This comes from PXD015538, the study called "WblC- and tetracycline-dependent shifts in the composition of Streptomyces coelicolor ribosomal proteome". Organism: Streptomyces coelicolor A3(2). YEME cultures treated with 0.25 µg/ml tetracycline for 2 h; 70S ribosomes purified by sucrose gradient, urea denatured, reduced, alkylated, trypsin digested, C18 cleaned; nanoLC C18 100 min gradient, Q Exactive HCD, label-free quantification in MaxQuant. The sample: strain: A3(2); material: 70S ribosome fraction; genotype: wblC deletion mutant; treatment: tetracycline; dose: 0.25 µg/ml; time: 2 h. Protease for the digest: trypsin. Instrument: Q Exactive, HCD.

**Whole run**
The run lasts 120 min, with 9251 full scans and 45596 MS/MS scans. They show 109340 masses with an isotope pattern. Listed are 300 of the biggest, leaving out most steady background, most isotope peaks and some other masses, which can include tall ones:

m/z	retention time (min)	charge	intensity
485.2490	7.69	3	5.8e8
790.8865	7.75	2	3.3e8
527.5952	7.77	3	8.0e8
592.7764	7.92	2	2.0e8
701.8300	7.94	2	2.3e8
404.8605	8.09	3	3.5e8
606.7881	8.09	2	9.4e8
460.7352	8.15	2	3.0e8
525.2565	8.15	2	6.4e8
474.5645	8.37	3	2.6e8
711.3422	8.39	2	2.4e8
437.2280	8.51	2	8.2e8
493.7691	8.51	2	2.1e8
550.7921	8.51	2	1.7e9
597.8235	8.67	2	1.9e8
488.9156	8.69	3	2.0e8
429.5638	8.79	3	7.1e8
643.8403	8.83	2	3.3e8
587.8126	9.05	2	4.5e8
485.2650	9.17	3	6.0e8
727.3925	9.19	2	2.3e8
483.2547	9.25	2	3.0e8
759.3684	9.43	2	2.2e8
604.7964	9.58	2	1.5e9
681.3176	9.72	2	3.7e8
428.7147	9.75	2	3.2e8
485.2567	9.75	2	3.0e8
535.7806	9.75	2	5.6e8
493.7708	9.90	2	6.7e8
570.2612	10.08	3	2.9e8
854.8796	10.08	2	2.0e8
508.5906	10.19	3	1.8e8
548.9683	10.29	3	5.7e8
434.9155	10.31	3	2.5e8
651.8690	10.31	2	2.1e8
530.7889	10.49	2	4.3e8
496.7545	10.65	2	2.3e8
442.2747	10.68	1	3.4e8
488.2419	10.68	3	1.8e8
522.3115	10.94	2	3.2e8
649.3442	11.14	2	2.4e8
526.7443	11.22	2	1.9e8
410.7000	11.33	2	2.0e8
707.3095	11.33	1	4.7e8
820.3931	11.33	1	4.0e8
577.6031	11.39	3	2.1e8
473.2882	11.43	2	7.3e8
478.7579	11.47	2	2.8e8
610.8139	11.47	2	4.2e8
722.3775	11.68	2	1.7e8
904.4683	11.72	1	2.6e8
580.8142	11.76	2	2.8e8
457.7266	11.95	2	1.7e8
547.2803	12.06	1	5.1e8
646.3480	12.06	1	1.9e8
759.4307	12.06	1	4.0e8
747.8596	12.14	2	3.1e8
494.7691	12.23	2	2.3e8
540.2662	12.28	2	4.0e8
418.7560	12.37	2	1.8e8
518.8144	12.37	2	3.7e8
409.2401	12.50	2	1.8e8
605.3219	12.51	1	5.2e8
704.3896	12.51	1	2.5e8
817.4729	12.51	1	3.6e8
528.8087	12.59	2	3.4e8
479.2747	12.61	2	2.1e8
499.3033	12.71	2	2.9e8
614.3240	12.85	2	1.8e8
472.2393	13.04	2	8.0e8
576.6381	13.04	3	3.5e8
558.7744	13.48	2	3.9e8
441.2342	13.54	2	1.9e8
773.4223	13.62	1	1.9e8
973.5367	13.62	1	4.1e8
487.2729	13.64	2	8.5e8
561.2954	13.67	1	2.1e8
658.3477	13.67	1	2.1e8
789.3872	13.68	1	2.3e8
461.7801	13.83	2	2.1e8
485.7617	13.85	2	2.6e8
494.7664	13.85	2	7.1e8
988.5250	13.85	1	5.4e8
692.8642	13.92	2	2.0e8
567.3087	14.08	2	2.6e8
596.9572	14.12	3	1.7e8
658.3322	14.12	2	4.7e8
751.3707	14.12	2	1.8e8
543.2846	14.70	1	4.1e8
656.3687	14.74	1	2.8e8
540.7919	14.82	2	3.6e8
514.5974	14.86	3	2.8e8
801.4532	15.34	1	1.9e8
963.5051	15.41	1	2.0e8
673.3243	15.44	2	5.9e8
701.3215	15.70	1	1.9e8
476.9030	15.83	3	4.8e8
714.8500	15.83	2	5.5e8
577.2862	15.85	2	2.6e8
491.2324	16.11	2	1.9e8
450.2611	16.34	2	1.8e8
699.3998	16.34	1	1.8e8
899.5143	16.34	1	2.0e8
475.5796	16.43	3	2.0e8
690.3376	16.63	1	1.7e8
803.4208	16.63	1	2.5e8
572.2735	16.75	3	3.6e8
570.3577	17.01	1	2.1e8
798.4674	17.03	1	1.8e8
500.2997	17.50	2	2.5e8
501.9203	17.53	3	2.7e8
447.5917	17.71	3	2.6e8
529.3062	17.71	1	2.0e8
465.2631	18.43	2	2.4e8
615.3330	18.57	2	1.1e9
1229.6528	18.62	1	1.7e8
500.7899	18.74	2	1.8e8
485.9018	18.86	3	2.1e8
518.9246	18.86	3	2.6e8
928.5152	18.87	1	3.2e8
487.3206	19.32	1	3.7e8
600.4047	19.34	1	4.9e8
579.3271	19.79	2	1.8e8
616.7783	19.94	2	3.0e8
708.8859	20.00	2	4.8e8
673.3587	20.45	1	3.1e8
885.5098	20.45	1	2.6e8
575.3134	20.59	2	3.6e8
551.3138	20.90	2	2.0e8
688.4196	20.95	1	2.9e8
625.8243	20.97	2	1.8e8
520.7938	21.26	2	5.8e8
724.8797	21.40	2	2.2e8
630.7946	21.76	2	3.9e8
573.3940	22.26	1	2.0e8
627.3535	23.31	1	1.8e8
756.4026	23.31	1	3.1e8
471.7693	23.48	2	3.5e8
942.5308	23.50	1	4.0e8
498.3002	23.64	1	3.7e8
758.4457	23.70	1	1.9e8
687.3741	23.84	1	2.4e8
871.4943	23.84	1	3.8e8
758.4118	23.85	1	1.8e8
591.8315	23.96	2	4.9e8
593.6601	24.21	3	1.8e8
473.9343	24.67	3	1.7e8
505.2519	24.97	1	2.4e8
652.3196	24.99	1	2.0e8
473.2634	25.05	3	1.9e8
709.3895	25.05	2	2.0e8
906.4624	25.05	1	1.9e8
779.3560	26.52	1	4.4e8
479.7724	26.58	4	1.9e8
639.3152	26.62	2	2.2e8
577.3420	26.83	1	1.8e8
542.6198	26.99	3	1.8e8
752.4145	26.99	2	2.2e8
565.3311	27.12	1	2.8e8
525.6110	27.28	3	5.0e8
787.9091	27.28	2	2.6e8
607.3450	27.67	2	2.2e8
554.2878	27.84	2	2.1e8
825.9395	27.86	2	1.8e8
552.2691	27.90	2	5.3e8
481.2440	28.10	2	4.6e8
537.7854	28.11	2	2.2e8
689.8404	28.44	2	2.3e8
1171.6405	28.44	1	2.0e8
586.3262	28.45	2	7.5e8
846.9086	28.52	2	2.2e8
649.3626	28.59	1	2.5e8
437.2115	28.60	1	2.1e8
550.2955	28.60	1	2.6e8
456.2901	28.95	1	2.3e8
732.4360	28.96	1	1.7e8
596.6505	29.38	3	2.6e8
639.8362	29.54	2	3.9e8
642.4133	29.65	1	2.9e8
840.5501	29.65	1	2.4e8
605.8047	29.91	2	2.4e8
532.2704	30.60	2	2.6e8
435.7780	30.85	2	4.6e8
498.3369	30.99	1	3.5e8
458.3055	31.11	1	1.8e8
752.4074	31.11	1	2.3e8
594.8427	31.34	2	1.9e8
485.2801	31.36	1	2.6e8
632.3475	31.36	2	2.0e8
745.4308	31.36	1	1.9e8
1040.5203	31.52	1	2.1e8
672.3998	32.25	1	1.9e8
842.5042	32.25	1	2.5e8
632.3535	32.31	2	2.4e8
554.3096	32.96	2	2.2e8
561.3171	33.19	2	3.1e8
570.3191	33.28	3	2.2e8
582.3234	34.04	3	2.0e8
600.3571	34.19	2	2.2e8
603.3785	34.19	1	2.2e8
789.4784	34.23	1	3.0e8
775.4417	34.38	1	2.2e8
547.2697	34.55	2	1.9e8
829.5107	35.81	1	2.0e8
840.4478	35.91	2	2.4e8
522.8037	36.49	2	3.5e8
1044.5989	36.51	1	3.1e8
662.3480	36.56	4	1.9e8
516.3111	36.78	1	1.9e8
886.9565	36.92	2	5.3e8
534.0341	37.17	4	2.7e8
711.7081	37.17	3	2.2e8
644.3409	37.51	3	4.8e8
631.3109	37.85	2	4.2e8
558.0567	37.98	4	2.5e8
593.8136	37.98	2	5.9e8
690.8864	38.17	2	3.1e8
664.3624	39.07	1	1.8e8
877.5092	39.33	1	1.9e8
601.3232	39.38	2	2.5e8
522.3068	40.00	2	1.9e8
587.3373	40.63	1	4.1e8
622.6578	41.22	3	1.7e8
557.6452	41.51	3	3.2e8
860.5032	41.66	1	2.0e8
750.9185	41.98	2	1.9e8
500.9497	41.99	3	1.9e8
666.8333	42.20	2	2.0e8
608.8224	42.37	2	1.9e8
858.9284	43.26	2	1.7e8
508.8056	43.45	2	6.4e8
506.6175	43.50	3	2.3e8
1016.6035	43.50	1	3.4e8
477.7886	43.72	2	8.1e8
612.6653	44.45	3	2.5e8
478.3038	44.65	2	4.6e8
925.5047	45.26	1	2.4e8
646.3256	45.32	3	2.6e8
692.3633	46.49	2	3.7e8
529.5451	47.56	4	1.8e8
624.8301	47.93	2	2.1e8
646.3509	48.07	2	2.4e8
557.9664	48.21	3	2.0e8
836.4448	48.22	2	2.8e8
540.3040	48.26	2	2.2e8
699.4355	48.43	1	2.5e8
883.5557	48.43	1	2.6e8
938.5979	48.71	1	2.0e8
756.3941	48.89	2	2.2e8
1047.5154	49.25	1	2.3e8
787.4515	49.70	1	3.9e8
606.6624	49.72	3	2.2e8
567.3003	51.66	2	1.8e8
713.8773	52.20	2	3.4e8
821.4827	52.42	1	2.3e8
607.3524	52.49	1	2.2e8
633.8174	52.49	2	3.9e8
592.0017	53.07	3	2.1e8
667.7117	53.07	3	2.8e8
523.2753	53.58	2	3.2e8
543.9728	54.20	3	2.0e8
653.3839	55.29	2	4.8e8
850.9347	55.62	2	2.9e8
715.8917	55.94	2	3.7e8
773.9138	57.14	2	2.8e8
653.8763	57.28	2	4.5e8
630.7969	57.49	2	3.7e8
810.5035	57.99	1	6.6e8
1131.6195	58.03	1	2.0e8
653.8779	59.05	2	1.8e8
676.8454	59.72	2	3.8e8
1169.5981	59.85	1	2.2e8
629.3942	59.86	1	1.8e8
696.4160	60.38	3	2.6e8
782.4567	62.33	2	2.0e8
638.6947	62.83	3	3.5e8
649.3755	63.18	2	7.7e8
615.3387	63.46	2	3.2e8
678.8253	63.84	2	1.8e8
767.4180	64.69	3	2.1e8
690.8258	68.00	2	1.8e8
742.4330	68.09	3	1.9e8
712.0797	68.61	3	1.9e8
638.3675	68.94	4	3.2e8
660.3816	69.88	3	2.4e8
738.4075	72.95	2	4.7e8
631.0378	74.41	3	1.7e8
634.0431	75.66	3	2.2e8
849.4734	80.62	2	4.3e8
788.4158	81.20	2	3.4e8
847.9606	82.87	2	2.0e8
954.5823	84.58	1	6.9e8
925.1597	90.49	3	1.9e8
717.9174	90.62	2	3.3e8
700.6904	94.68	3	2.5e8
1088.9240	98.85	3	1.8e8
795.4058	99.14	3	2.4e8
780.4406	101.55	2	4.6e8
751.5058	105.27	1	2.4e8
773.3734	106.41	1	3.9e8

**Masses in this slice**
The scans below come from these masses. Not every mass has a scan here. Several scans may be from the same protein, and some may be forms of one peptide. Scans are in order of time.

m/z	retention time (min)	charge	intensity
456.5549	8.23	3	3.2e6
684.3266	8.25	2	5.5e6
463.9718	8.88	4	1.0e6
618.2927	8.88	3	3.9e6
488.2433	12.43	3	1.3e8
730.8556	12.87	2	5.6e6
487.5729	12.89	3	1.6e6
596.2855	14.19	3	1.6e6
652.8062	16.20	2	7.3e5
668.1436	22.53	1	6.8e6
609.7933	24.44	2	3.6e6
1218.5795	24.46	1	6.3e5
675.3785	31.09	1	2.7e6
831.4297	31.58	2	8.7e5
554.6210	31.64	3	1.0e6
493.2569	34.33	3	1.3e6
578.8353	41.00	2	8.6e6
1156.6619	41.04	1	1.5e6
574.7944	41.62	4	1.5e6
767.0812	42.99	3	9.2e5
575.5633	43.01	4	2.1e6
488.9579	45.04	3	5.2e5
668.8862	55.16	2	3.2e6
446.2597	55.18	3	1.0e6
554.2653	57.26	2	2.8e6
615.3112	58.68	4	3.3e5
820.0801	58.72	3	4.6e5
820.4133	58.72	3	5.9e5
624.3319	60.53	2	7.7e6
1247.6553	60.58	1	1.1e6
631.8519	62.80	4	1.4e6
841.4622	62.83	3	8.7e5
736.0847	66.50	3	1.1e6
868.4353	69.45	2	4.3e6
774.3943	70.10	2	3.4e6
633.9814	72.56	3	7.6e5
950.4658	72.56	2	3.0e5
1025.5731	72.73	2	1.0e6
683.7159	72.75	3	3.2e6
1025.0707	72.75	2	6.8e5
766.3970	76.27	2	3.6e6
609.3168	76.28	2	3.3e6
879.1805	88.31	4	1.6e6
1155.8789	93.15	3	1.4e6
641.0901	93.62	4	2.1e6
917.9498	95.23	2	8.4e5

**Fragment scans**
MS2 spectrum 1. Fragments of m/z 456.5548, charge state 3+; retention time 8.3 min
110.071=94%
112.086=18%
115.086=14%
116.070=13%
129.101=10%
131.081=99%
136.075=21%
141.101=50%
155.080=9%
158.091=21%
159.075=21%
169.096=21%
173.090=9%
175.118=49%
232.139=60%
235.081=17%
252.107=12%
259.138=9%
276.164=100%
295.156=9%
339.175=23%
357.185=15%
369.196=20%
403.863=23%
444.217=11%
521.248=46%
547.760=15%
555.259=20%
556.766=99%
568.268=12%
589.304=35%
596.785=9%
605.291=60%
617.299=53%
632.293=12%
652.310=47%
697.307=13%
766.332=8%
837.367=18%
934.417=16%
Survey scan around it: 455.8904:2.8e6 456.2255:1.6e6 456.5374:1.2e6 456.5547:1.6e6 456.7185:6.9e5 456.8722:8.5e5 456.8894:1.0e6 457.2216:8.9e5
Plausible peptides:
- SAPATSREYETR	99%
Source protein: Pseudouridine synthase (SCO1768, Q9S232)
Peak labels:
ion	m/z
y2	276.164
y9++	556.766
a2	131.081
y10++	605.291
int AP-CO	141.101
y1	175.118
y8++	521.248
y10+++	403.863
b2	159.075
y1-NH3	158.091
immonium Y	136.075
int AP	169.096
immonium R-NH3	112.086
y9-H2O++	547.760
y5	697.307
y11-NH3++	632.293
y4	568.268
y2-NH3	259.138
int AT	173.090
int AT-H2O	155.080

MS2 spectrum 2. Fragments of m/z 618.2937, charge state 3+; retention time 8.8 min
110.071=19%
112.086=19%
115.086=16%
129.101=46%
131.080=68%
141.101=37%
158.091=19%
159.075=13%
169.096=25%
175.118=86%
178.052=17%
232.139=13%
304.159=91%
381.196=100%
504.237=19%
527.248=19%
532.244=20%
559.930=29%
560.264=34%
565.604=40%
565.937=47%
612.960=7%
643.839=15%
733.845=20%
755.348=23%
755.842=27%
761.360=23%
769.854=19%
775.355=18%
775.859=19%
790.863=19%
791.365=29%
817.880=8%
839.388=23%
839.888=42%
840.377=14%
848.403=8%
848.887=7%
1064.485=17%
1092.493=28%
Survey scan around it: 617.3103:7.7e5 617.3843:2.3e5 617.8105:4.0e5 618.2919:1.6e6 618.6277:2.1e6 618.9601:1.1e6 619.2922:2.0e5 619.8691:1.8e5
Relative to scan 1, the neutral mass is about 485.22 Da heavier. Recurring here: scan 1's b2 and y1. Moved by the same mass, divided by the ion's charge: that scan's y10+++ to 565.604 (y14+++ here).
Plausible peptides:
- SAPATSREYETRAEER	90%
Source protein: Pseudouridine synthase (SCO1768, Q9S232)
Peak labels:
ion	m/z
y6++	381.196
y2	304.159
y1	175.118
a2	131.080
y14+++ isotope	565.937
b15++	839.888
y14+++	565.604
int AP-CO	141.101
y13-NH3++ isotope	791.365
b10	1092.493
int AP	169.096
y12-NH3++	755.348
y14-NH3++	839.388
y13-NH3++	790.863
y8++	527.248
b14++ isotope	775.859
y4	504.237
immonium R-NH3	112.086
y1-NH3	158.091
b14++	775.355
b2	159.075

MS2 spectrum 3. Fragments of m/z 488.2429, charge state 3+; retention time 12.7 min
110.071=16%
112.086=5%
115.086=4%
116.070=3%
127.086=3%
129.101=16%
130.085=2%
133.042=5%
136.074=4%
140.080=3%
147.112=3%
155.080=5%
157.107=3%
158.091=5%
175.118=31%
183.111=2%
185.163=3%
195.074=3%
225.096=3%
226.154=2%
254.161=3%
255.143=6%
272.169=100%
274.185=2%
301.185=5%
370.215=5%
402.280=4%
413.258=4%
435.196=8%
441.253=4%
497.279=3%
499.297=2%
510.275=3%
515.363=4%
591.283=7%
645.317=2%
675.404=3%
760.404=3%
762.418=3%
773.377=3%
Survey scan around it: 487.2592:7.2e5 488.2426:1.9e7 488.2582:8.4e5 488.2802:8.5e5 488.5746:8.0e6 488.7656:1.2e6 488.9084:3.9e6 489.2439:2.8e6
Plausible peptides: no reliable match

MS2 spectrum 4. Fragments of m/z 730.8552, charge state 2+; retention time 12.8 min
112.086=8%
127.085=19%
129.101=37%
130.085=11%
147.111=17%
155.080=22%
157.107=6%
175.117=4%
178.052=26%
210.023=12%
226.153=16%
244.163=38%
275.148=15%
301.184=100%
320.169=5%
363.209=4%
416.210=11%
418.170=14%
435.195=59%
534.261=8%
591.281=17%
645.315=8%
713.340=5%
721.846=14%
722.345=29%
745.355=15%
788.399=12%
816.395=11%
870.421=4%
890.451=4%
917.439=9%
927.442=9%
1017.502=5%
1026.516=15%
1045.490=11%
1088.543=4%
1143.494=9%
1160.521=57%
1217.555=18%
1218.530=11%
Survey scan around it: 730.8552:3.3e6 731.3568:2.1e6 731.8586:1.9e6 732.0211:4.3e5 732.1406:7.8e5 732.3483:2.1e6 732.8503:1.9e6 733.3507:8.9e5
Plausible peptides:
- RYDVGPGATQDGPK	99%
Source protein: Pseudouridine synthase (SCO1768, Q9S232)
Peak labels:
ion	m/z
y3	301.184
b3	435.195
b11	1160.521
y2	244.163
y1-H2O	129.101
p-NH3++	722.345
int GP	155.080
int GP-CO	127.085
y1	147.111
b5	591.281
y2-H2O	226.153
b7	745.355
y11	1026.516
p-H2O++	721.846
b3-NH3	418.170
a8	788.399
b10	1045.490
y1-NH3	130.085
y4	416.210
b8	816.395
y10	927.442
b9	917.439
b11-NH3	1143.494
y6	645.315
b4	534.261
immonium R-NH3	112.086
b2	320.169
a10	1017.502
y9	870.421

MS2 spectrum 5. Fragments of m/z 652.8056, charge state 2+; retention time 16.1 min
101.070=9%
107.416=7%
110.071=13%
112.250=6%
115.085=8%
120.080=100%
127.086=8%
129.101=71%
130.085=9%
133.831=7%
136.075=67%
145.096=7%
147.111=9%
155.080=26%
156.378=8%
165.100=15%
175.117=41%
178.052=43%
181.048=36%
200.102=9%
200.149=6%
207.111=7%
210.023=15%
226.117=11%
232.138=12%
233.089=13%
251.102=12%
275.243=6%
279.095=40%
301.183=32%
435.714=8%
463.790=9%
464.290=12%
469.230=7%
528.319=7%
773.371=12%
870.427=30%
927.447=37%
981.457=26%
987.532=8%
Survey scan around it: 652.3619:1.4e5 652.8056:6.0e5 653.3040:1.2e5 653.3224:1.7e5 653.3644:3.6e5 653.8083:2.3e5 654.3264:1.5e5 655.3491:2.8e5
Compared with scan 4, this peptide measures about 156.10 Da lighter. The peaks in common include scan 4's y1, y3, y9 and y10. Shifted by that mass: that scan's b3 to 279.095 (b2 here).
Plausible peptides:
- YDVGPGATQDGPK	99%
Source protein: Pseudouridine synthase (SCO1768, Q9S232)
Peak labels:
ion	m/z
y1-H2O	129.101
immonium Y	136.075
b2	279.095
y10	927.447
y3	301.183
y9	870.427
a2	251.102
y8	773.371
int PGA	226.117
y1-NH3	130.085
immonium Q	101.070
y1	147.111
y9++	435.714

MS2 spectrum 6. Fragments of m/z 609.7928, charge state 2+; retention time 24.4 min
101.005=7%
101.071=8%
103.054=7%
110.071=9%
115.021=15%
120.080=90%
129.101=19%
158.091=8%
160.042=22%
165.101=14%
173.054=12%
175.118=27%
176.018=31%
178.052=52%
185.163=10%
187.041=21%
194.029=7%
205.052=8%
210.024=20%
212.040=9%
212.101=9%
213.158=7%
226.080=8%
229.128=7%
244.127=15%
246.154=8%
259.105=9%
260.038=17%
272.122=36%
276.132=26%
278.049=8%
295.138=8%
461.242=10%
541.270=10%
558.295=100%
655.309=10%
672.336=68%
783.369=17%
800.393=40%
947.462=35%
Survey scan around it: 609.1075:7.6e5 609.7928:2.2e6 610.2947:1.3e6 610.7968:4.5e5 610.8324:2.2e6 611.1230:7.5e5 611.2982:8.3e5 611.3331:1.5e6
Plausible peptides:
- DGVFQNPGGTAR	99%
Source protein: Metallo-beta-lactamase domain-containing protein (SCO6776, Q9X7X1)
Peak labels:
ion	m/z
y6	558.295
immonium F	120.080
y7	672.336
y8	800.393
b3	272.122
y9	947.462
y1	175.118
int FQ	276.132
y8-NH3	783.369
a3	244.127
b2	173.054
y7-NH3	655.309
y6-NH3	541.270
y5	461.242
int NP	212.101
y2	246.154
y1-NH3	158.091
immonium Q	101.071
y2-NH3	229.128

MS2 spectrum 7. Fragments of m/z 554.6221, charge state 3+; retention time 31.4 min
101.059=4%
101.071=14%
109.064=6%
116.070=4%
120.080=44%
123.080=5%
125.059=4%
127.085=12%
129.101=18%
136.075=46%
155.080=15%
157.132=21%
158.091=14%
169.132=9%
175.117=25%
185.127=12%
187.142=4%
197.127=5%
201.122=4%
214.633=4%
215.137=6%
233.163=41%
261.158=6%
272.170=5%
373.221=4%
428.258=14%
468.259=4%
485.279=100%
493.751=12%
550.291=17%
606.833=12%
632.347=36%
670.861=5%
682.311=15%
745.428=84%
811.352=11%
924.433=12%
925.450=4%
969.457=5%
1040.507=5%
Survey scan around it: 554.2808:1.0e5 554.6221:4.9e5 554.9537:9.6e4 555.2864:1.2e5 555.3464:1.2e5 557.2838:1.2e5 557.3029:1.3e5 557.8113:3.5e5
Plausible peptides:
- YGTQLLTSSPERGPR	90%
Source protein: DAGKc domain-containing protein (SCO5241, Q9F3M0)
Peak labels:
ion	m/z
immonium Y	136.075
y1	175.117
y10++	550.291
immonium Q	101.071
y1-NH3	158.091
y9++	493.751
y11++	606.833
y12++	670.861
y2	272.170
y9-NH3	969.457
y4-NH3	468.259

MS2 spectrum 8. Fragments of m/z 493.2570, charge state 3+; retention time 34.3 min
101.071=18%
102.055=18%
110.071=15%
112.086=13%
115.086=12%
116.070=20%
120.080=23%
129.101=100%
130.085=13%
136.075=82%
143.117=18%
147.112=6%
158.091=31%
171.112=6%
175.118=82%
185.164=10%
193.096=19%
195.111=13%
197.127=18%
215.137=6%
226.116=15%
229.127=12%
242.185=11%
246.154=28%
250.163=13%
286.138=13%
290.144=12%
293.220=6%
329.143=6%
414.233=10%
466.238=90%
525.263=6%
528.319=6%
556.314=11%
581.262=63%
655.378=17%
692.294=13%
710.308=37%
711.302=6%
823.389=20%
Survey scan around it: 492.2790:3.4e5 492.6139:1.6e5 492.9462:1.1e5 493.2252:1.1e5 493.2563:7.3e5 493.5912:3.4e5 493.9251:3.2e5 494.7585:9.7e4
Plausible peptides:
- LKDGIQLEDGYAR	98%
Source protein: Pseudouridine synthase (SCO1768, Q9S232)
Peak labels:
ion	m/z
y4	466.238
immonium Y	136.075
y1	175.118
y5	581.262
y6	710.308
y1-NH3	158.091
y2	246.154
y7	823.389
int GI-CO	143.117
immonium Q	101.071
immonium E	102.055
b6	655.378
immonium R-NH3	112.086
y6-H2O	692.294
int DGI	286.138
y2-NH3	229.127
b2	242.185
b4	414.233
int GI	171.112

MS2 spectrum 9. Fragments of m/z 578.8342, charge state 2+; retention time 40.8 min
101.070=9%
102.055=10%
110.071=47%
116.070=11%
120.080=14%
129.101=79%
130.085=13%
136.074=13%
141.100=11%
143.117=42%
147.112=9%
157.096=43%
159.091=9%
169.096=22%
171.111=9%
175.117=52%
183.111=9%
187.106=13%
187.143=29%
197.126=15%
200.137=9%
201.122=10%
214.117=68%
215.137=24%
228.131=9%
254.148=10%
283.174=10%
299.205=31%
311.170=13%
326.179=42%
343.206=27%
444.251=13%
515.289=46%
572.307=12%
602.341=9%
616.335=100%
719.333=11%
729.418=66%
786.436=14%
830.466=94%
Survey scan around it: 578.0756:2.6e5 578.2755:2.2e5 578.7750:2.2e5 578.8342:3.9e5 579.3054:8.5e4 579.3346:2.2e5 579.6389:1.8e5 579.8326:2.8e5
Plausible peptides:
- VGGLTLTATPAR	99%
Source protein: Metallo-beta-lactamase domain-containing protein (SCO6776, Q9X7X1)
Peak labels:
ion	m/z
y6	616.335
y8	830.466
a2	129.101
b3	214.117
y7	729.418
y1	175.117
y5	515.289
b2	157.096
int GL-CO	143.117
y3-NH3	326.179
int LT-CO	187.143
y3	343.206
int LT	215.137
int PA	169.096
int LT-H2O	197.126
y4	444.251
int PA-CO	141.100
int GGL	228.131
int GL	171.111

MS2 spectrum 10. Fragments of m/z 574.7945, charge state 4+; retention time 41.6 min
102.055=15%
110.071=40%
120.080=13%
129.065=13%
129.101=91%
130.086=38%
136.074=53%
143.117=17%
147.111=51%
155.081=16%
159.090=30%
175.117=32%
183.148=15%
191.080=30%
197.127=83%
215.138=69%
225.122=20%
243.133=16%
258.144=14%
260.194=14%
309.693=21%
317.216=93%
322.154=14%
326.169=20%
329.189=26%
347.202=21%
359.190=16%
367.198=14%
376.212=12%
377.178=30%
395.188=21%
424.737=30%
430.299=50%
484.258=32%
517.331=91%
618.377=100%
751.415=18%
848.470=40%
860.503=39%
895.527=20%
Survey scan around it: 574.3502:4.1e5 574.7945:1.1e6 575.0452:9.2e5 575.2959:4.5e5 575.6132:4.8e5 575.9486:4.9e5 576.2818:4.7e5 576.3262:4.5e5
Plausible peptides:
- YWDKAEVDKEAIPGPLHTAR	90%
Source protein: Branched-chain alpha keto acid dehydrogenase E1 beta subunit (bkdB1, Q9XA61)
Peak labels:
ion	m/z
immonium Y	136.074
y8	848.470
immonium H	110.071
y4	484.258
y1	175.117
immonium W	159.090
y8++	424.737
y3-H2O	329.189
y3	347.202
y7	751.415
immonium E	102.055
a2	322.154
y7++	376.212

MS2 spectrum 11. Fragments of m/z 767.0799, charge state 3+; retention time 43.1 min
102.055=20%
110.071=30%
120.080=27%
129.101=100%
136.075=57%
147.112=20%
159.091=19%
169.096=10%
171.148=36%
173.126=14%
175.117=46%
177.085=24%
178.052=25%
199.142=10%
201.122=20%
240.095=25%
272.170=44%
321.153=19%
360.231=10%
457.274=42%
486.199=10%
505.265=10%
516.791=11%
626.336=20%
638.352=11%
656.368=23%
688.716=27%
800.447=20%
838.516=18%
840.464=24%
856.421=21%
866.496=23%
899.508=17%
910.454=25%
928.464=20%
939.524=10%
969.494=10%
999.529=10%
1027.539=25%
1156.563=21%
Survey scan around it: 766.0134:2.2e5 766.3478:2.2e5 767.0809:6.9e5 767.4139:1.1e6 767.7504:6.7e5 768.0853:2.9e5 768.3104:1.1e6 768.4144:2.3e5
Plausible peptides:
- VVEQTGKNYLVEVTLHEGRK	90%
Source protein: Pseudouridine synthase (SCO1768, Q9S232)
Peak labels:
ion	m/z
y1-H2O	129.101
immonium Y	136.075
a2	171.148
immonium H	110.071
y7	840.464
immonium E	102.055
y5	626.336
y1	147.112
y8	939.524
b2	199.142
int YLVE	505.265
y3	360.231

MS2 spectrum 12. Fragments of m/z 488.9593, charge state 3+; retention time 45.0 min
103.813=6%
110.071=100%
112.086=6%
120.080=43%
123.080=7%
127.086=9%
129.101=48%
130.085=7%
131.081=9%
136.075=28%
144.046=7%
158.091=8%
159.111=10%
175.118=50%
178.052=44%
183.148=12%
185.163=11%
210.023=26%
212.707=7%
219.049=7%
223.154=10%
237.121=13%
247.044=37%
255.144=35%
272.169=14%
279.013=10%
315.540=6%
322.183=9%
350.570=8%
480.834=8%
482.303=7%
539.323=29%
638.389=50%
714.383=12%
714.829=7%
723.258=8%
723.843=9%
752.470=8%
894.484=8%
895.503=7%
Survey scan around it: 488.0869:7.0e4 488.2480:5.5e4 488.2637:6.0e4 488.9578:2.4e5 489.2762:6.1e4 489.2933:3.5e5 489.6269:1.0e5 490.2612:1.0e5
Plausible peptides:
- KTYLAHIVGPIPR	99%
Source protein: Pseudouridine synthase (SCO1768, Q9S232)
Peak labels:
ion	m/z
immonium H	110.071
y1	175.118
y6	638.389
y2-NH3	255.144
y5	539.323
immonium Y	136.075
y2	272.169
b6	714.383
int LAH	322.183
y1-NH3	158.091
y4	482.303
immonium R-NH3	112.086

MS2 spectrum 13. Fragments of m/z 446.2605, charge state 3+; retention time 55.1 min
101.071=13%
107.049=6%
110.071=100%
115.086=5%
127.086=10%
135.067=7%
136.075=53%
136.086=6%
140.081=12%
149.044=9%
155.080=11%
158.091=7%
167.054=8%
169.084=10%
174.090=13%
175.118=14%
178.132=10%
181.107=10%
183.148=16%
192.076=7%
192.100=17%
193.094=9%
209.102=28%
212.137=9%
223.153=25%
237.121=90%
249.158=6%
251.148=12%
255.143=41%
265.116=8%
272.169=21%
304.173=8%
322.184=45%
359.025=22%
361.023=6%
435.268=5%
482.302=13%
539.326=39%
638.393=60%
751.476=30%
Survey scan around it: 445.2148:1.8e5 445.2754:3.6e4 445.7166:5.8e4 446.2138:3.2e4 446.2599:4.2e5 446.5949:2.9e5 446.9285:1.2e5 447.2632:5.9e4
Compared with scan 12, this peptide measures about 128.10 Da lighter. Recurring here: scan 12's y1, y2, y4, y5 and y6.
Plausible peptides:
- TYLAHIVGPIPR	99%
Source protein: Pseudouridine synthase (SCO1768, Q9S232)
Peak labels:
ion	m/z
immonium H	110.071
a2	237.121
y6	638.393
immonium Y	136.075
int LAH	322.184
y2-NH3	255.143
y5	539.326
y7	751.476
int AH	209.102
int HI-CO	223.153
y2	272.169
y1	175.118
y4	482.302
int HI	251.148
int GP	155.080
int GP-CO	127.086
int AH-CO	181.107
b2	265.116
y1-NH3	158.091
int LAHI	435.268

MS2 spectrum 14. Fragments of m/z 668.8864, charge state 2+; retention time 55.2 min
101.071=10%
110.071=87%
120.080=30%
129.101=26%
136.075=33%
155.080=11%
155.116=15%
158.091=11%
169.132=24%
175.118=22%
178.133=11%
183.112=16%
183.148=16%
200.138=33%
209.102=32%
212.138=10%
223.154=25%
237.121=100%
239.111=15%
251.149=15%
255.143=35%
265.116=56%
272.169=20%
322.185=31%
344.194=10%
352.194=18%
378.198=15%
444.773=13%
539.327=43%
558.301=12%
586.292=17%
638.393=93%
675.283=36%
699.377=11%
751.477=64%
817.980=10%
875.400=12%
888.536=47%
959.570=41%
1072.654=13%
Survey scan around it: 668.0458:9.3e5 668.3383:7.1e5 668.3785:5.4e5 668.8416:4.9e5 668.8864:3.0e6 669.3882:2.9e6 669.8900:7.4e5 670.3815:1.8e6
The same neutral mass as scan 13, in a different charge state and at about the same time. Shared peaks include that scan's b2, y1, y2, y5, y6 and y7.
Plausible peptides:
- TYLAHIVGPIPR	99%
Source protein: Pseudouridine synthase (SCO1768, Q9S232)
Peak labels:
ion	m/z
a2	237.121
y6	638.393
immonium H	110.071
y7	751.477
b2	265.116
y8	888.536
y5	539.327
y9	959.570
y2-NH3	255.143
immonium Y	136.075
int AH	209.102
int LAH	322.185
int HI-CO	223.154
y1	175.118
y2	272.169
b5	586.292
int HI	251.149
b3	378.198
y8++	444.773
y10	1072.654
a5	558.301
int GP	155.080
y1-NH3	158.091
b6	699.377

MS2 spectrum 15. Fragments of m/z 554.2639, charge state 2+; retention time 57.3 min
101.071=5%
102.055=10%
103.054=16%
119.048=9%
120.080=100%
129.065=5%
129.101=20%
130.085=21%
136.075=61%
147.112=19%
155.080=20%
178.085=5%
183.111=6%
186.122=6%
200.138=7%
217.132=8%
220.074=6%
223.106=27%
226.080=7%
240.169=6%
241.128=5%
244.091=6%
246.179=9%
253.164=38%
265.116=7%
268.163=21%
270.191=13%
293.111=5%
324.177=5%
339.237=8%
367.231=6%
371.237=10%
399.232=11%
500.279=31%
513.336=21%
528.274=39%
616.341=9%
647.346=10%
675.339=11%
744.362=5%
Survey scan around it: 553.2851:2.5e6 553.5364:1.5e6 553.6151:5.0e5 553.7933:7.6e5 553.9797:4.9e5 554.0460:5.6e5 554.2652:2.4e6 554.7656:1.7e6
Plausible peptides:
- C[Carbamidomethyl]SPFPFAGPK	60%
Source protein: Metallo-beta-lactamase domain-containing protein (SCO6776, Q9X7X1), if the peptide is right
Peak labels:
ion	m/z
immonium F	120.080
y1-NH3	130.085
y1-H2O	129.101
y1	147.112
y6	616.341
a2	220.074

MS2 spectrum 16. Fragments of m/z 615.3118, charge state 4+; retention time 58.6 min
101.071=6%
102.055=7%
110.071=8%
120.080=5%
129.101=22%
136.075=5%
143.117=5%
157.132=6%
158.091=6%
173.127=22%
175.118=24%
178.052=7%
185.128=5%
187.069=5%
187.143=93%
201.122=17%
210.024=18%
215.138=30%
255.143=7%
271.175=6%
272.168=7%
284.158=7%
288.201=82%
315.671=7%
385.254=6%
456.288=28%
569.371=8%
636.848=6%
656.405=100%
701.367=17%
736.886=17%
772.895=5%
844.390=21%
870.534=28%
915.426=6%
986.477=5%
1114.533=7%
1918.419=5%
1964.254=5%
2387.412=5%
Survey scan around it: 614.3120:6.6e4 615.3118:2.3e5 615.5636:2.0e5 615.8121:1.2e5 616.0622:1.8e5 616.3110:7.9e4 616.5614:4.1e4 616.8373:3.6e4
Plausible peptides:
- LC[Carbamidomethyl]REVADAAAEEGRSLEVVDLR	90%
Source protein: Branched-chain alpha keto acid dehydrogenase E1 beta subunit (bkdB1, Q9XA61)
Peak labels:
ion	m/z
y2	288.201
y1	175.118
b7	844.390
y12++	701.367
y13++	736.886
immonium E	102.055
y2-NH3	271.175
b8	915.426
y11++	636.848
y1-NH3	158.091
b9	986.477

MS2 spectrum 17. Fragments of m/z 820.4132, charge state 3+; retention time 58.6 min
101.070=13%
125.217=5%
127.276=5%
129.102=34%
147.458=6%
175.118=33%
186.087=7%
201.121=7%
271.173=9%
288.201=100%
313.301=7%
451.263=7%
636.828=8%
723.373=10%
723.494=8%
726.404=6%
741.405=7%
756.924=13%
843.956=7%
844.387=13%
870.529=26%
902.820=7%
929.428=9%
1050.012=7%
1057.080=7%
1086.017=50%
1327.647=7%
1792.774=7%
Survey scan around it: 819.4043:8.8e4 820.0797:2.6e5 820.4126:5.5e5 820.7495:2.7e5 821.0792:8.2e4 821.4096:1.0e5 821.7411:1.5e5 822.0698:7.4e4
Plausible peptides:
- LC[Carbamidomethyl]REVADAAAEEGRSLEVVDLR as its M+1 isotope	60%
Source protein: Branched-chain alpha keto acid dehydrogenase E1 beta subunit (bkdB1, Q9XA61), if the peptide is right
Peak labels:
ion	m/z
y2	288.201
b20++	1086.017
y1	175.118
b7	844.387
y2-NH3	271.173
b17++	929.428
int SL	201.121

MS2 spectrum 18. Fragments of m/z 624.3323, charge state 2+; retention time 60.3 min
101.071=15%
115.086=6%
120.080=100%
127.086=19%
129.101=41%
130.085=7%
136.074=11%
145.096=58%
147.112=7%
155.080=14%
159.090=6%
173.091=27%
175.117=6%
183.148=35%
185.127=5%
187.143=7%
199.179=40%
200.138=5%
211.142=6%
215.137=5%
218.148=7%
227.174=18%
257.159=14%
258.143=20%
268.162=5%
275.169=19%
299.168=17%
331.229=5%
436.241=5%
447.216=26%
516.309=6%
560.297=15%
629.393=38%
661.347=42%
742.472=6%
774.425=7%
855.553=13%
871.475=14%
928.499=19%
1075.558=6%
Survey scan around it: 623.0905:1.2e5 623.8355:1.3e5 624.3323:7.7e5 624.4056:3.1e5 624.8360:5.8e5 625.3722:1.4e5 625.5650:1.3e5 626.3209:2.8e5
Plausible peptides:
- TAFGPITLGDQK	99%
Source protein: Pseudouridine synthase (SCO1768, Q9S232)
Peak labels:
ion	m/z
immonium F	120.080
a2	145.096
y6	661.347
y1-H2O	129.101
int PI-CO	183.148
b2	173.091
y4	447.216
y2-NH3	258.143
y2	275.169
y9	928.499
immonium Q	101.071
y5	560.297
y8	871.475
b2-H2O	155.080
y2-H2O	257.159
y1-NH3	130.085
y7	774.425
y1	147.112
int IT-CO	187.143
int PI	211.142
y10	1075.558
int GPI	268.162
y8++	436.241
int IT	215.137

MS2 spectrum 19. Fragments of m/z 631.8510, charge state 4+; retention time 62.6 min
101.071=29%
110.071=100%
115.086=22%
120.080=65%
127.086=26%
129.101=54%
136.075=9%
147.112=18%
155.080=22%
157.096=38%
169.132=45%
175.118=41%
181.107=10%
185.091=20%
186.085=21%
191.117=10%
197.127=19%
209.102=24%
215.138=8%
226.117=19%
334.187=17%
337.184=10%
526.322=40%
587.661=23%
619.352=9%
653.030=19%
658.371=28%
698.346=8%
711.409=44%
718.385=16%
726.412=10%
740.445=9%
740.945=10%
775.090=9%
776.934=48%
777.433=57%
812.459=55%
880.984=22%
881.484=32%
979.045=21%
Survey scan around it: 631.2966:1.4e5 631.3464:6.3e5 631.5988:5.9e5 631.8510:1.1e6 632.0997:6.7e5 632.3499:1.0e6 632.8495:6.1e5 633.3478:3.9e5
Plausible peptides:
- SPQGPVPVHATTLADLARPPATGLR as its M+2 isotope	90%
Source protein: Metallo-beta-lactamase domain-containing protein (SCO6776, Q9X7X1)
Peak labels:
ion	m/z
immonium H	110.071
y15++ isotope	777.433
y16++	812.459
y15++	776.934
int PV-CO	169.132
y7	711.409
y1	175.118
y10++	526.322
a2	157.096
y17++ isotope	881.484
immonium Q	101.071
int GP-CO	127.086
int HA	209.102
y17+++	587.661
int GP	155.080
y17++	880.984
y19++	979.045
int QG	186.085
b2	185.091
y19+++	653.030
int PV	197.127
int PQ	226.117
int PVH	334.187
y14++	726.412
int HA-CO	181.107
y12++	619.352
int TL	215.138

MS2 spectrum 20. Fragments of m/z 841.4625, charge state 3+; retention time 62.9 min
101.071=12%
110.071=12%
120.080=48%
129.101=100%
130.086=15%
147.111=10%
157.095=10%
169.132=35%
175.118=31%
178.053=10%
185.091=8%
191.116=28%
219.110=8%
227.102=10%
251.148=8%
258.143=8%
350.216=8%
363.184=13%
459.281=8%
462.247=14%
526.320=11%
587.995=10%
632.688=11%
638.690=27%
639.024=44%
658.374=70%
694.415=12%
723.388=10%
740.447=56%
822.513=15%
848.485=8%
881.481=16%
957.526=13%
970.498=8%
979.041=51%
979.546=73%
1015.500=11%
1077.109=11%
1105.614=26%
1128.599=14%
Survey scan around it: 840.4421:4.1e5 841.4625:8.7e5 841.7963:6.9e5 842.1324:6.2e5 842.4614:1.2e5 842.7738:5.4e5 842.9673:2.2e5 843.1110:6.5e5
Plausible peptides:
- SPQGPVPVHATTLADLARPPATGLR	90%
Source protein: Metallo-beta-lactamase domain-containing protein (SCO6776, Q9X7X1)
Peak labels:
ion	m/z
y19++ isotope	979.546
y19++	979.041
y1	175.118
y22++	1105.614
immonium Q	101.071
immonium H	110.071
y10++	526.320
y21++	1077.109
a2	157.095
b2	185.091
b10	970.498

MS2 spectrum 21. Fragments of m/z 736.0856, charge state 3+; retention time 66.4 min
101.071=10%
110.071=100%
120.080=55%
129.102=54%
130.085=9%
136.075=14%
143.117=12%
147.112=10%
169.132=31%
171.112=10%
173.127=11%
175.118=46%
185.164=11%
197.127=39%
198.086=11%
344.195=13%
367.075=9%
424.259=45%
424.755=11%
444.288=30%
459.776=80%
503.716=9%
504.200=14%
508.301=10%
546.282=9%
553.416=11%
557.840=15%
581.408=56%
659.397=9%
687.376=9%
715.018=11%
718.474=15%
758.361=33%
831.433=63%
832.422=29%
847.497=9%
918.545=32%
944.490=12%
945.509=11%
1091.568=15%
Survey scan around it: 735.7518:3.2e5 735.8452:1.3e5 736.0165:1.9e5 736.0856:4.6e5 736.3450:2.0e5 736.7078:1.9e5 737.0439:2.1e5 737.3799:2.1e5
Plausible peptides:
- RLIVVHEAPVFLGSGAEIAAR as its M+1 isotope	90%
Source protein: Branched-chain alpha keto acid dehydrogenase E1 beta subunit (bkdB1, Q9XA61)
Peak labels:
ion	m/z
immonium H	110.071
b8++	459.776
y9	831.433
b5	581.408
immonium F	120.080
y1	175.118
b7++	424.259
int PV	197.127
b8	918.545
int PV-CO	169.132
y11	1091.568
b6	718.474
b10++	557.840
y7++	344.195
int LG-CO	143.117
a5	553.416
int LG	171.112
b9++	508.301
y7	687.376
b7	847.497
y11++	546.282

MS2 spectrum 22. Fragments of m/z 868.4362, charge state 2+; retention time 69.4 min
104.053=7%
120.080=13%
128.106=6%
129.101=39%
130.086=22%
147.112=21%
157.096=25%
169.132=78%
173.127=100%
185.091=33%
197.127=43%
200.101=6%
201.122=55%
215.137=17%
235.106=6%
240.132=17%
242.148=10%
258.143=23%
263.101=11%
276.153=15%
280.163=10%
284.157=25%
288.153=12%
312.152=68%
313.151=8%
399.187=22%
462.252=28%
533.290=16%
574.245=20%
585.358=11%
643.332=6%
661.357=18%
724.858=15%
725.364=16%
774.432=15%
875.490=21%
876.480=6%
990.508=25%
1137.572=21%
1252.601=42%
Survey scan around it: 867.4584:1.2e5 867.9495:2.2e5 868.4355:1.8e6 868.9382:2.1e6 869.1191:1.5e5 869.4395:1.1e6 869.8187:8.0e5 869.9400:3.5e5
Plausible peptides:
- SISPVDFDTIQASVEK	99%
Source protein: Branched-chain alpha keto acid dehydrogenase E1 beta subunit (bkdB1, Q9XA61)
Peak labels:
ion	m/z
a2	173.127
int PV-CO	169.132
int PVD	312.152
b2	201.122
int PV	197.127
y11	1252.601
y1-H2O	129.101
int SP	185.091
y4	462.252
y9	990.508
int SPV	284.157
int SP-CO	157.096
y2-H2O	258.143
y1-NH3	130.086
int SPVD	399.187
y10	1137.572
y1	147.112
int PVDFD	574.245
y6	661.357
int TI	215.137
y13++ isotope	725.364
y5	533.290
y2	276.153
y7	774.432
y13++	724.858
immonium F	120.080
b3	288.153
int DF	263.101
int IQ	242.148
int QA	200.101
y6-H2O	643.332
int DF-CO	235.106

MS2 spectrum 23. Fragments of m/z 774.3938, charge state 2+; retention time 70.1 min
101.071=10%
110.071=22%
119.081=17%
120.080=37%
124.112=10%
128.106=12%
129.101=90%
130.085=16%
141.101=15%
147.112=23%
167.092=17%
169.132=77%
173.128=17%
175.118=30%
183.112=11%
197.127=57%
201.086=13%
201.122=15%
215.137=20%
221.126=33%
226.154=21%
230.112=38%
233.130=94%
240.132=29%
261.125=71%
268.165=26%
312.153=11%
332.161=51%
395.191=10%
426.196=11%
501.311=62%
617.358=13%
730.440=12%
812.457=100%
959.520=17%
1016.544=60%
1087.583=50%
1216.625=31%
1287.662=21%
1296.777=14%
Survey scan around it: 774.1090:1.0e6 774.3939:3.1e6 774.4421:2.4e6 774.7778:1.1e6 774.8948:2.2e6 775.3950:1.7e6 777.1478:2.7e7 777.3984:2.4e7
Plausible peptides:
- M[Oxidation]LAEAGFPVDNLVR	99%
Source protein: Pseudouridine synthase (SCO1768, Q9S232)
Peak labels:
ion	m/z
y7	812.457
a2	233.130
b2	261.125
y4	501.311
y9	1016.544
b2-CH4SO	197.127
b3	332.161
y10	1087.583
immonium F	120.080
y11	1216.625
y1	175.118
b3-CH4SO	268.165
y12	1287.662
y8	959.520
int AE	201.086
int PVD	312.153
int PVDN	426.196

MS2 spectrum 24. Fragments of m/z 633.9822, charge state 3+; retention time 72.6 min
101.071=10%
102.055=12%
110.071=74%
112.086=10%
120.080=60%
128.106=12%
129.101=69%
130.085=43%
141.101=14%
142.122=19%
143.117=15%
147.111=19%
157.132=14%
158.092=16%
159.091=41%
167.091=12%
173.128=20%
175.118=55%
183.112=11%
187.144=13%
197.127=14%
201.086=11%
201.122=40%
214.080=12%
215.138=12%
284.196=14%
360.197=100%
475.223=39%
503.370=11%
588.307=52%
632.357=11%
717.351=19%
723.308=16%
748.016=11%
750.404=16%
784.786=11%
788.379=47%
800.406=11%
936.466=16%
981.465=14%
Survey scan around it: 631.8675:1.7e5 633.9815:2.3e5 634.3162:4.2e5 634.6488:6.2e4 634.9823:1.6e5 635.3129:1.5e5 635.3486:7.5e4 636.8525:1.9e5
Plausible peptides:
- LTWMGHSSVLAEIDGQR	90%
Source protein: Metallo-beta-lactamase domain-containing protein (SCO6776, Q9X7X1)
Peak labels:
ion	m/z
y3	360.197
immonium H	110.071
y1	175.118
y5	588.307
y7	788.379
immonium W	159.091
y4	475.223
y6	717.351
y1-NH3	158.092
int VLA	284.196
b2-H2O	197.127
a2	187.144
b2	215.138
immonium E	102.055
int AE	201.086
immonium R-NH3	112.086
immonium Q	101.071

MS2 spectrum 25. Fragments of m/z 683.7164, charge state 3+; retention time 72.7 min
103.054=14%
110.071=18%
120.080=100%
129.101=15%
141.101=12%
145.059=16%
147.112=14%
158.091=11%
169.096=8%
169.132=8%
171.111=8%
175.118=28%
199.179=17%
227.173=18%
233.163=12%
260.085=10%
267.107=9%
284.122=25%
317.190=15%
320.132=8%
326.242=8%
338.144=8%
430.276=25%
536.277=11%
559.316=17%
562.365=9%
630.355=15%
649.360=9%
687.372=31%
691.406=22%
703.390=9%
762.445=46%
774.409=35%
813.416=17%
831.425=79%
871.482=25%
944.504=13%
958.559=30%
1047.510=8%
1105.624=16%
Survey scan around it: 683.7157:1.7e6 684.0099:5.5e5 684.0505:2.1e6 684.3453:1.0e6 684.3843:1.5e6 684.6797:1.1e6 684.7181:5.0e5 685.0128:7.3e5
Plausible peptides:
- LIVVHEAPVFLGSGAEIAAR	99%
Source protein: Branched-chain alpha keto acid dehydrogenase E1 beta subunit (bkdB1, Q9XA61)
Peak labels:
ion	m/z
immonium F	120.080
y9	831.425
b7	762.445
y8	774.409
y7	687.372
b9	958.559
y1	175.118
y4	430.276
b6	691.406
immonium H	110.071
b2	227.173
y9-H2O	813.416
a2	199.179
y5	559.316
int GS	145.059
b10	1105.624
y3	317.190
y6	630.355
y10	944.504
int AP-CO	141.101
y1-NH3	158.091
b5	562.365
int HE	267.107
int AP	169.096
b3	326.242
int HEA-H2O	320.132
int LG	171.111
int HEA	338.144

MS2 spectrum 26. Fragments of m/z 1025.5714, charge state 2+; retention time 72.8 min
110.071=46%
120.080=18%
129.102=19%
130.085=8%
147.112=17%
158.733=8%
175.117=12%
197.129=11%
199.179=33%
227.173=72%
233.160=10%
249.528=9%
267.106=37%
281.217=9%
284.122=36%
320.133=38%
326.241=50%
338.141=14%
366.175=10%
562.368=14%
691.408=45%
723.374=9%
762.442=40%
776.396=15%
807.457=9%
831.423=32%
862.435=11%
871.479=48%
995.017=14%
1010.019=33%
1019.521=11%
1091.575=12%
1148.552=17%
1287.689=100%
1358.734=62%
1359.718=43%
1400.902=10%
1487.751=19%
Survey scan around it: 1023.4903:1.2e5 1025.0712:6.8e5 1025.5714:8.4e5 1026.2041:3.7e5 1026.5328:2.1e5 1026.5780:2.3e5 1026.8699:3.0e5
Plausible peptides:
- LIVVHEAPVFLGSGAEIAAR as its M+1 isotope	90%
Source protein: Branched-chain alpha keto acid dehydrogenase E1 beta subunit (bkdB1, Q9XA61)
Peak labels:
ion	m/z
y13	1287.689
b2	227.173
y14	1358.734
b3	326.241
immonium H	110.071
b6	691.408
b7	762.442
int HEA-H2O	320.133
int HE	267.106
a2	199.179
y9	831.423
immonium F	120.080
int HEA	338.141
b5	562.368
y1	175.117
y11	1091.575
int PV	197.129
int VHE	366.175

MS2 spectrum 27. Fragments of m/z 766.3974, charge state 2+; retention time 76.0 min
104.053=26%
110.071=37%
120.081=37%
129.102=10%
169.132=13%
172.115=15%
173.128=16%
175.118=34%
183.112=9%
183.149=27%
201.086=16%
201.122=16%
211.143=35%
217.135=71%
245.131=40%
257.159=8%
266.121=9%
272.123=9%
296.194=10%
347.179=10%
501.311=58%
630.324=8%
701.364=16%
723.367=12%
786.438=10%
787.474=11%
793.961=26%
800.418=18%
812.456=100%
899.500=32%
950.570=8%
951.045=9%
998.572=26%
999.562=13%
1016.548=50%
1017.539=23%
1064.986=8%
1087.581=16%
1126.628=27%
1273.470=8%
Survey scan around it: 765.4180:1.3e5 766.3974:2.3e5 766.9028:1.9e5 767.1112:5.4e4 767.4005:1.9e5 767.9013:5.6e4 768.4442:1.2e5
Relative to scan 23, the neutral mass is about 15.99 Da lighter. Shared peaks include scan 23's y1, y4, y7, y9 and y10. Shifted by that mass: scan 23's b2 to 245.131.
Plausible peptides:
- MLAEAGFPVDNLVR	90%
Source protein: Pseudouridine synthase (SCO1768, Q9S232)
Peak labels:
ion	m/z
y7	812.456
a2	217.135
y4	501.311
y9	1016.548
b2	245.131
immonium F	120.081
y1	175.118
immonium M	104.053
y10	1087.581
int AE	201.086
int AEA	272.123
y2-NH3	257.159

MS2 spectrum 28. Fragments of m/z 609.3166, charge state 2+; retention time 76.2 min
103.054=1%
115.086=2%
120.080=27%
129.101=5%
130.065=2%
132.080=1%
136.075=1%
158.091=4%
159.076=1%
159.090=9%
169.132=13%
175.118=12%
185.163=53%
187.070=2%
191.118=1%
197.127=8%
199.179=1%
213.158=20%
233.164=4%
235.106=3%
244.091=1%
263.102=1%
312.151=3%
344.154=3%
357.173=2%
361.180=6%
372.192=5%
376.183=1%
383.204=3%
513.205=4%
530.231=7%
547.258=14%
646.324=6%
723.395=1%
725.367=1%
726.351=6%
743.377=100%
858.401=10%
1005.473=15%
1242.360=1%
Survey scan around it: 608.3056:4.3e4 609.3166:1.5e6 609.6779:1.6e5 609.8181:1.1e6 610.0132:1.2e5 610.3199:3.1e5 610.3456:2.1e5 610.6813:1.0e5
Plausible peptides:
- VLFDPVWGER	99%
Source protein: Metallo-beta-lactamase domain-containing protein (SCO6776, Q9X7X1)
Peak labels:
ion	m/z
y6	743.377
a2	185.163
immonium F	120.080
b2	213.158
y8	1005.473
y4	547.258
int PV-CO	169.132
y1	175.118
y7	858.401
immonium W	159.090
int PV	197.127
y4-NH3	530.231
y6-NH3	726.351
y5	646.324
y3	361.180
y6++	372.192
y1-NH3	158.091
int FD-CO	235.106
y3-NH3	344.154
int DPV	312.151
int PVW	383.204
int GE	187.070
int LFD	376.183
int FD	263.102
int GE-CO	159.076
y6-H2O	725.367

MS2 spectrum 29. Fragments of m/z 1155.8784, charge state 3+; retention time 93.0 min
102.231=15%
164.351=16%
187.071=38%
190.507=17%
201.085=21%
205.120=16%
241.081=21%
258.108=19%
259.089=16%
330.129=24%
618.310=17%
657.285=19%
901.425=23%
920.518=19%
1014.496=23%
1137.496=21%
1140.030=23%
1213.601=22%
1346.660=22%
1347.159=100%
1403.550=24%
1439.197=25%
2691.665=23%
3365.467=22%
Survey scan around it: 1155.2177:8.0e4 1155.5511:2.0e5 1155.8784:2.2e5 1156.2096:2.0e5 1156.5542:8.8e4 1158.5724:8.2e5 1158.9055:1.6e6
Plausible peptides:
- DAAEEAGQPVAFPRPGEPFEPAGELPGEAWWR as its M+2 isotope	60%
Source protein: Metallo-beta-lactamase domain-containing protein (SCO6776, Q9X7X1), if the peptide is right
Peak labels:
ion	m/z
y24++ isotope	1347.159
b2	187.071
y26++	1439.197
int AEE	330.129
y7	901.425
y24++	1346.660
b3	258.108
int PGEPFE	657.285
y4	618.310

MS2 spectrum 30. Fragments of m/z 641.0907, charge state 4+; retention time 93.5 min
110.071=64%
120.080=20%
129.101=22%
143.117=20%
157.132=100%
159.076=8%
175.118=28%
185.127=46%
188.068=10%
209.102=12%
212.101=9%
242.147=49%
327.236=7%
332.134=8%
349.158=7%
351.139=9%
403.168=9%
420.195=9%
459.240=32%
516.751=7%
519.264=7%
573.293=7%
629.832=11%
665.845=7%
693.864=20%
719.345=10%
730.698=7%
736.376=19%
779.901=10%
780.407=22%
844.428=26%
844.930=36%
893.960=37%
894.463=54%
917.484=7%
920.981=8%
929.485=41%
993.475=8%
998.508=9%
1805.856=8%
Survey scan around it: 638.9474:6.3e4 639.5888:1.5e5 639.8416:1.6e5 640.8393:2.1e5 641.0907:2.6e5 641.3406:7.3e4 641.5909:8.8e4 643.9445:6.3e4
Plausible peptides:
- ALGLPNHAVEATGALLDALREGSER as its M+1 isotope	98%
Source protein: DAGKc domain-containing protein (SCO5241, Q9F3M0)
Peak labels:
ion	m/z
a2	157.132
immonium H	110.071
y17++ isotope	894.463
b3	242.147
b2	185.127
y18++	929.485
y17++	893.960
y16++ isotope	844.930
y8++	459.240
y1	175.118
y16++	844.428
y15++ isotope	780.407
y13++	693.864
int HA	209.102
y11++	629.832
y15++	779.901
int PN	212.101
int PNHA	420.195
int TG	159.076
y10++	573.293
int PNHAV	519.264
y8	917.484
y9++	516.751
int PNH	349.158

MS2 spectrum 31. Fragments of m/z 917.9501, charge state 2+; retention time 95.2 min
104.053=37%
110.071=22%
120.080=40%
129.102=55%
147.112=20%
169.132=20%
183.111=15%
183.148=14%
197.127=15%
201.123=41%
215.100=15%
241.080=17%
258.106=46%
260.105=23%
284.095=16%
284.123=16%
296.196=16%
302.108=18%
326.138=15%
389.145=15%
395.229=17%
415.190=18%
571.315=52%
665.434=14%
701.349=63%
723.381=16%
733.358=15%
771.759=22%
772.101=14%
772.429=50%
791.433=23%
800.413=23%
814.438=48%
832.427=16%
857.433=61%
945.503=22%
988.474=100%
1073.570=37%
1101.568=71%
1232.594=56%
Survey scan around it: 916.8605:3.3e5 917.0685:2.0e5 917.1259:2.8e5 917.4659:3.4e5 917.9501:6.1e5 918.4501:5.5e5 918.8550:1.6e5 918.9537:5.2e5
Plausible peptides:
- RLSNTEVGMLMQEVDL	90%
Source protein: Pseudouridine synthase (SCO1768, Q9S232)
Peak labels:
ion	m/z
b9	988.474
b10	1101.568
b6	701.349
b8	857.433
b11	1232.594
immonium M	104.053
b7	800.413
int MQE	389.145

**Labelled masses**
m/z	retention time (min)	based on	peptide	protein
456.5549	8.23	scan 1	SAPATSREYETR	Pseudouridine synthase (Q9S232)
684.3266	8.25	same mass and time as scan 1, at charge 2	SAPATSREYETR	Pseudouridine synthase (Q9S232)
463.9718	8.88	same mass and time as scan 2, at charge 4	SAPATSREYETRAEER	Pseudouridine synthase (Q9S232)
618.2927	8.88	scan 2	SAPATSREYETRAEER	Pseudouridine synthase (Q9S232)
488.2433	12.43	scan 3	unlabelled	-
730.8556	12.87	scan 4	RYDVGPGATQDGPK	Pseudouridine synthase (Q9S232)
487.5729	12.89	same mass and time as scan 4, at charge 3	RYDVGPGATQDGPK	Pseudouridine synthase (Q9S232)
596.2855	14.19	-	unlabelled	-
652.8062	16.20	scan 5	YDVGPGATQDGPK	Pseudouridine synthase (Q9S232)
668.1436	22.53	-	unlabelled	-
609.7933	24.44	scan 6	DGVFQNPGGTAR	Metallo-beta-lactamase domain-containing protein (Q9X7X1)
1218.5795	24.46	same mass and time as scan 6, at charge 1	DGVFQNPGGTAR	Metallo-beta-lactamase domain-containing protein (Q9X7X1)
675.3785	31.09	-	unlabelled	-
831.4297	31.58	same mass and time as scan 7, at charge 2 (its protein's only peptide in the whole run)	YGTQLLTSSPERGPR	DAGKc domain-containing protein (Q9F3M0) (rests on one peptide)
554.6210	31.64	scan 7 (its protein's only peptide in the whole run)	YGTQLLTSSPERGPR	DAGKc domain-containing protein (Q9F3M0) (rests on one peptide)
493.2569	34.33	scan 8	LKDGIQLEDGYAR	Pseudouridine synthase (Q9S232)
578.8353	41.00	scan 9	VGGLTLTATPAR	Metallo-beta-lactamase domain-containing protein (Q9X7X1)
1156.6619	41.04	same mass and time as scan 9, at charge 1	VGGLTLTATPAR	Metallo-beta-lactamase domain-containing protein (Q9X7X1)
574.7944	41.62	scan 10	YWDKAEVDKEAIPGPLHTAR	bkdB1
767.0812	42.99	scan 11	VVEQTGKNYLVEVTLHEGRK	Pseudouridine synthase (Q9S232)
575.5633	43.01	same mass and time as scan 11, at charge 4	VVEQTGKNYLVEVTLHEGRK	Pseudouridine synthase (Q9S232)
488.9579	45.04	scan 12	KTYLAHIVGPIPR	Pseudouridine synthase (Q9S232)
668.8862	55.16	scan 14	TYLAHIVGPIPR	Pseudouridine synthase (Q9S232)
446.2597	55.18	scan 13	TYLAHIVGPIPR	Pseudouridine synthase (Q9S232)
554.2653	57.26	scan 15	C[Carbamidomethyl]SPFPFAGPK (uncertain)	Metallo-beta-lactamase domain-containing protein (Q9X7X1), if the peptide is right
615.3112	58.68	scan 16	LC[Carbamidomethyl]REVADAAAEEGRSLEVVDLR	bkdB1
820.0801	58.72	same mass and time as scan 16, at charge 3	LC[Carbamidomethyl]REVADAAAEEGRSLEVVDLR	bkdB1
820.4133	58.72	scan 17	LC[Carbamidomethyl]REVADAAAEEGRSLEVVDLR as its M+1 isotope (uncertain)	bkdB1, if the peptide is right
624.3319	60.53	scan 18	TAFGPITLGDQK	Pseudouridine synthase (Q9S232)
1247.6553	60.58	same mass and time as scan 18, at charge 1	TAFGPITLGDQK	Pseudouridine synthase (Q9S232)
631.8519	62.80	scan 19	SPQGPVPVHATTLADLARPPATGLR as its M+2 isotope	Metallo-beta-lactamase domain-containing protein (Q9X7X1)
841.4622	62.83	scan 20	SPQGPVPVHATTLADLARPPATGLR	Metallo-beta-lactamase domain-containing protein (Q9X7X1)
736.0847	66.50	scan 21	RLIVVHEAPVFLGSGAEIAAR as its M+1 isotope	bkdB1
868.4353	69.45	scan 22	SISPVDFDTIQASVEK	bkdB1
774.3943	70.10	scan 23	M[Oxidation]LAEAGFPVDNLVR	Pseudouridine synthase (Q9S232)
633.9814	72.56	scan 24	LTWMGHSSVLAEIDGQR	Metallo-beta-lactamase domain-containing protein (Q9X7X1)
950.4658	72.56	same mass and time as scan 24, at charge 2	LTWMGHSSVLAEIDGQR	Metallo-beta-lactamase domain-containing protein (Q9X7X1)
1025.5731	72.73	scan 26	LIVVHEAPVFLGSGAEIAAR as its M+1 isotope	bkdB1
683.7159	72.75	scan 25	LIVVHEAPVFLGSGAEIAAR	bkdB1
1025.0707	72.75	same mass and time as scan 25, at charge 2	LIVVHEAPVFLGSGAEIAAR	bkdB1
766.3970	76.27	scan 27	MLAEAGFPVDNLVR	Pseudouridine synthase (Q9S232)
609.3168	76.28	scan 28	VLFDPVWGER	Metallo-beta-lactamase domain-containing protein (Q9X7X1)
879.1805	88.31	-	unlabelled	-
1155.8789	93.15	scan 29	DAAEEAGQPVAFPRPGEPFEPAGELPGEAWWR as its M+2 isotope (uncertain)	Metallo-beta-lactamase domain-containing protein (Q9X7X1), if the peptide is right
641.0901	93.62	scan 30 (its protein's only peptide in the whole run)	ALGLPNHAVEATGALLDALREGSER as its M+1 isotope	DAGKc domain-containing protein (Q9F3M0) (rests on one peptide)
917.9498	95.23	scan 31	RLSNTEVGMLMQEVDL	Pseudouridine synthase (Q9S232)

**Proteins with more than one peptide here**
- Scans 1, 2, 4, 5, 8, 11, 12, 13, 14, 18, 23, 27 and 31: 11 peptides of Pseudouridine synthase (SCO1768, Q9S232). These scans cover residues 58-71, 95-110, 264-276, 282-294, 300-319, 325-350 and 356-371 of its 371 residues.
- Scans 6, 9, 19, 20, 24 and 28: 5 peptides of Metallo-beta-lactamase domain-containing protein (SCO6776, Q9X7X1). These scans cover residues 12-23, 47-98 and 182-193 of its 370 residues. Scans 15 and 29 may belong here too.
- Scans 7 and 30: 2 peptides of DAGKc domain-containing protein (SCO5241, Q9F3M0). These scans cover residues 102-126 and 259-273 of its 322 residues.
- Scans 10, 16, 21, 22, 25 and 26: 5 peptides of Branched-chain alpha keto acid dehydrogenase E1 beta subunit (bkdB1, Q9XA61). These scans cover residues 179-198, 217-254 and 257-277 of its 326 residues. Scan 17 may belong here too.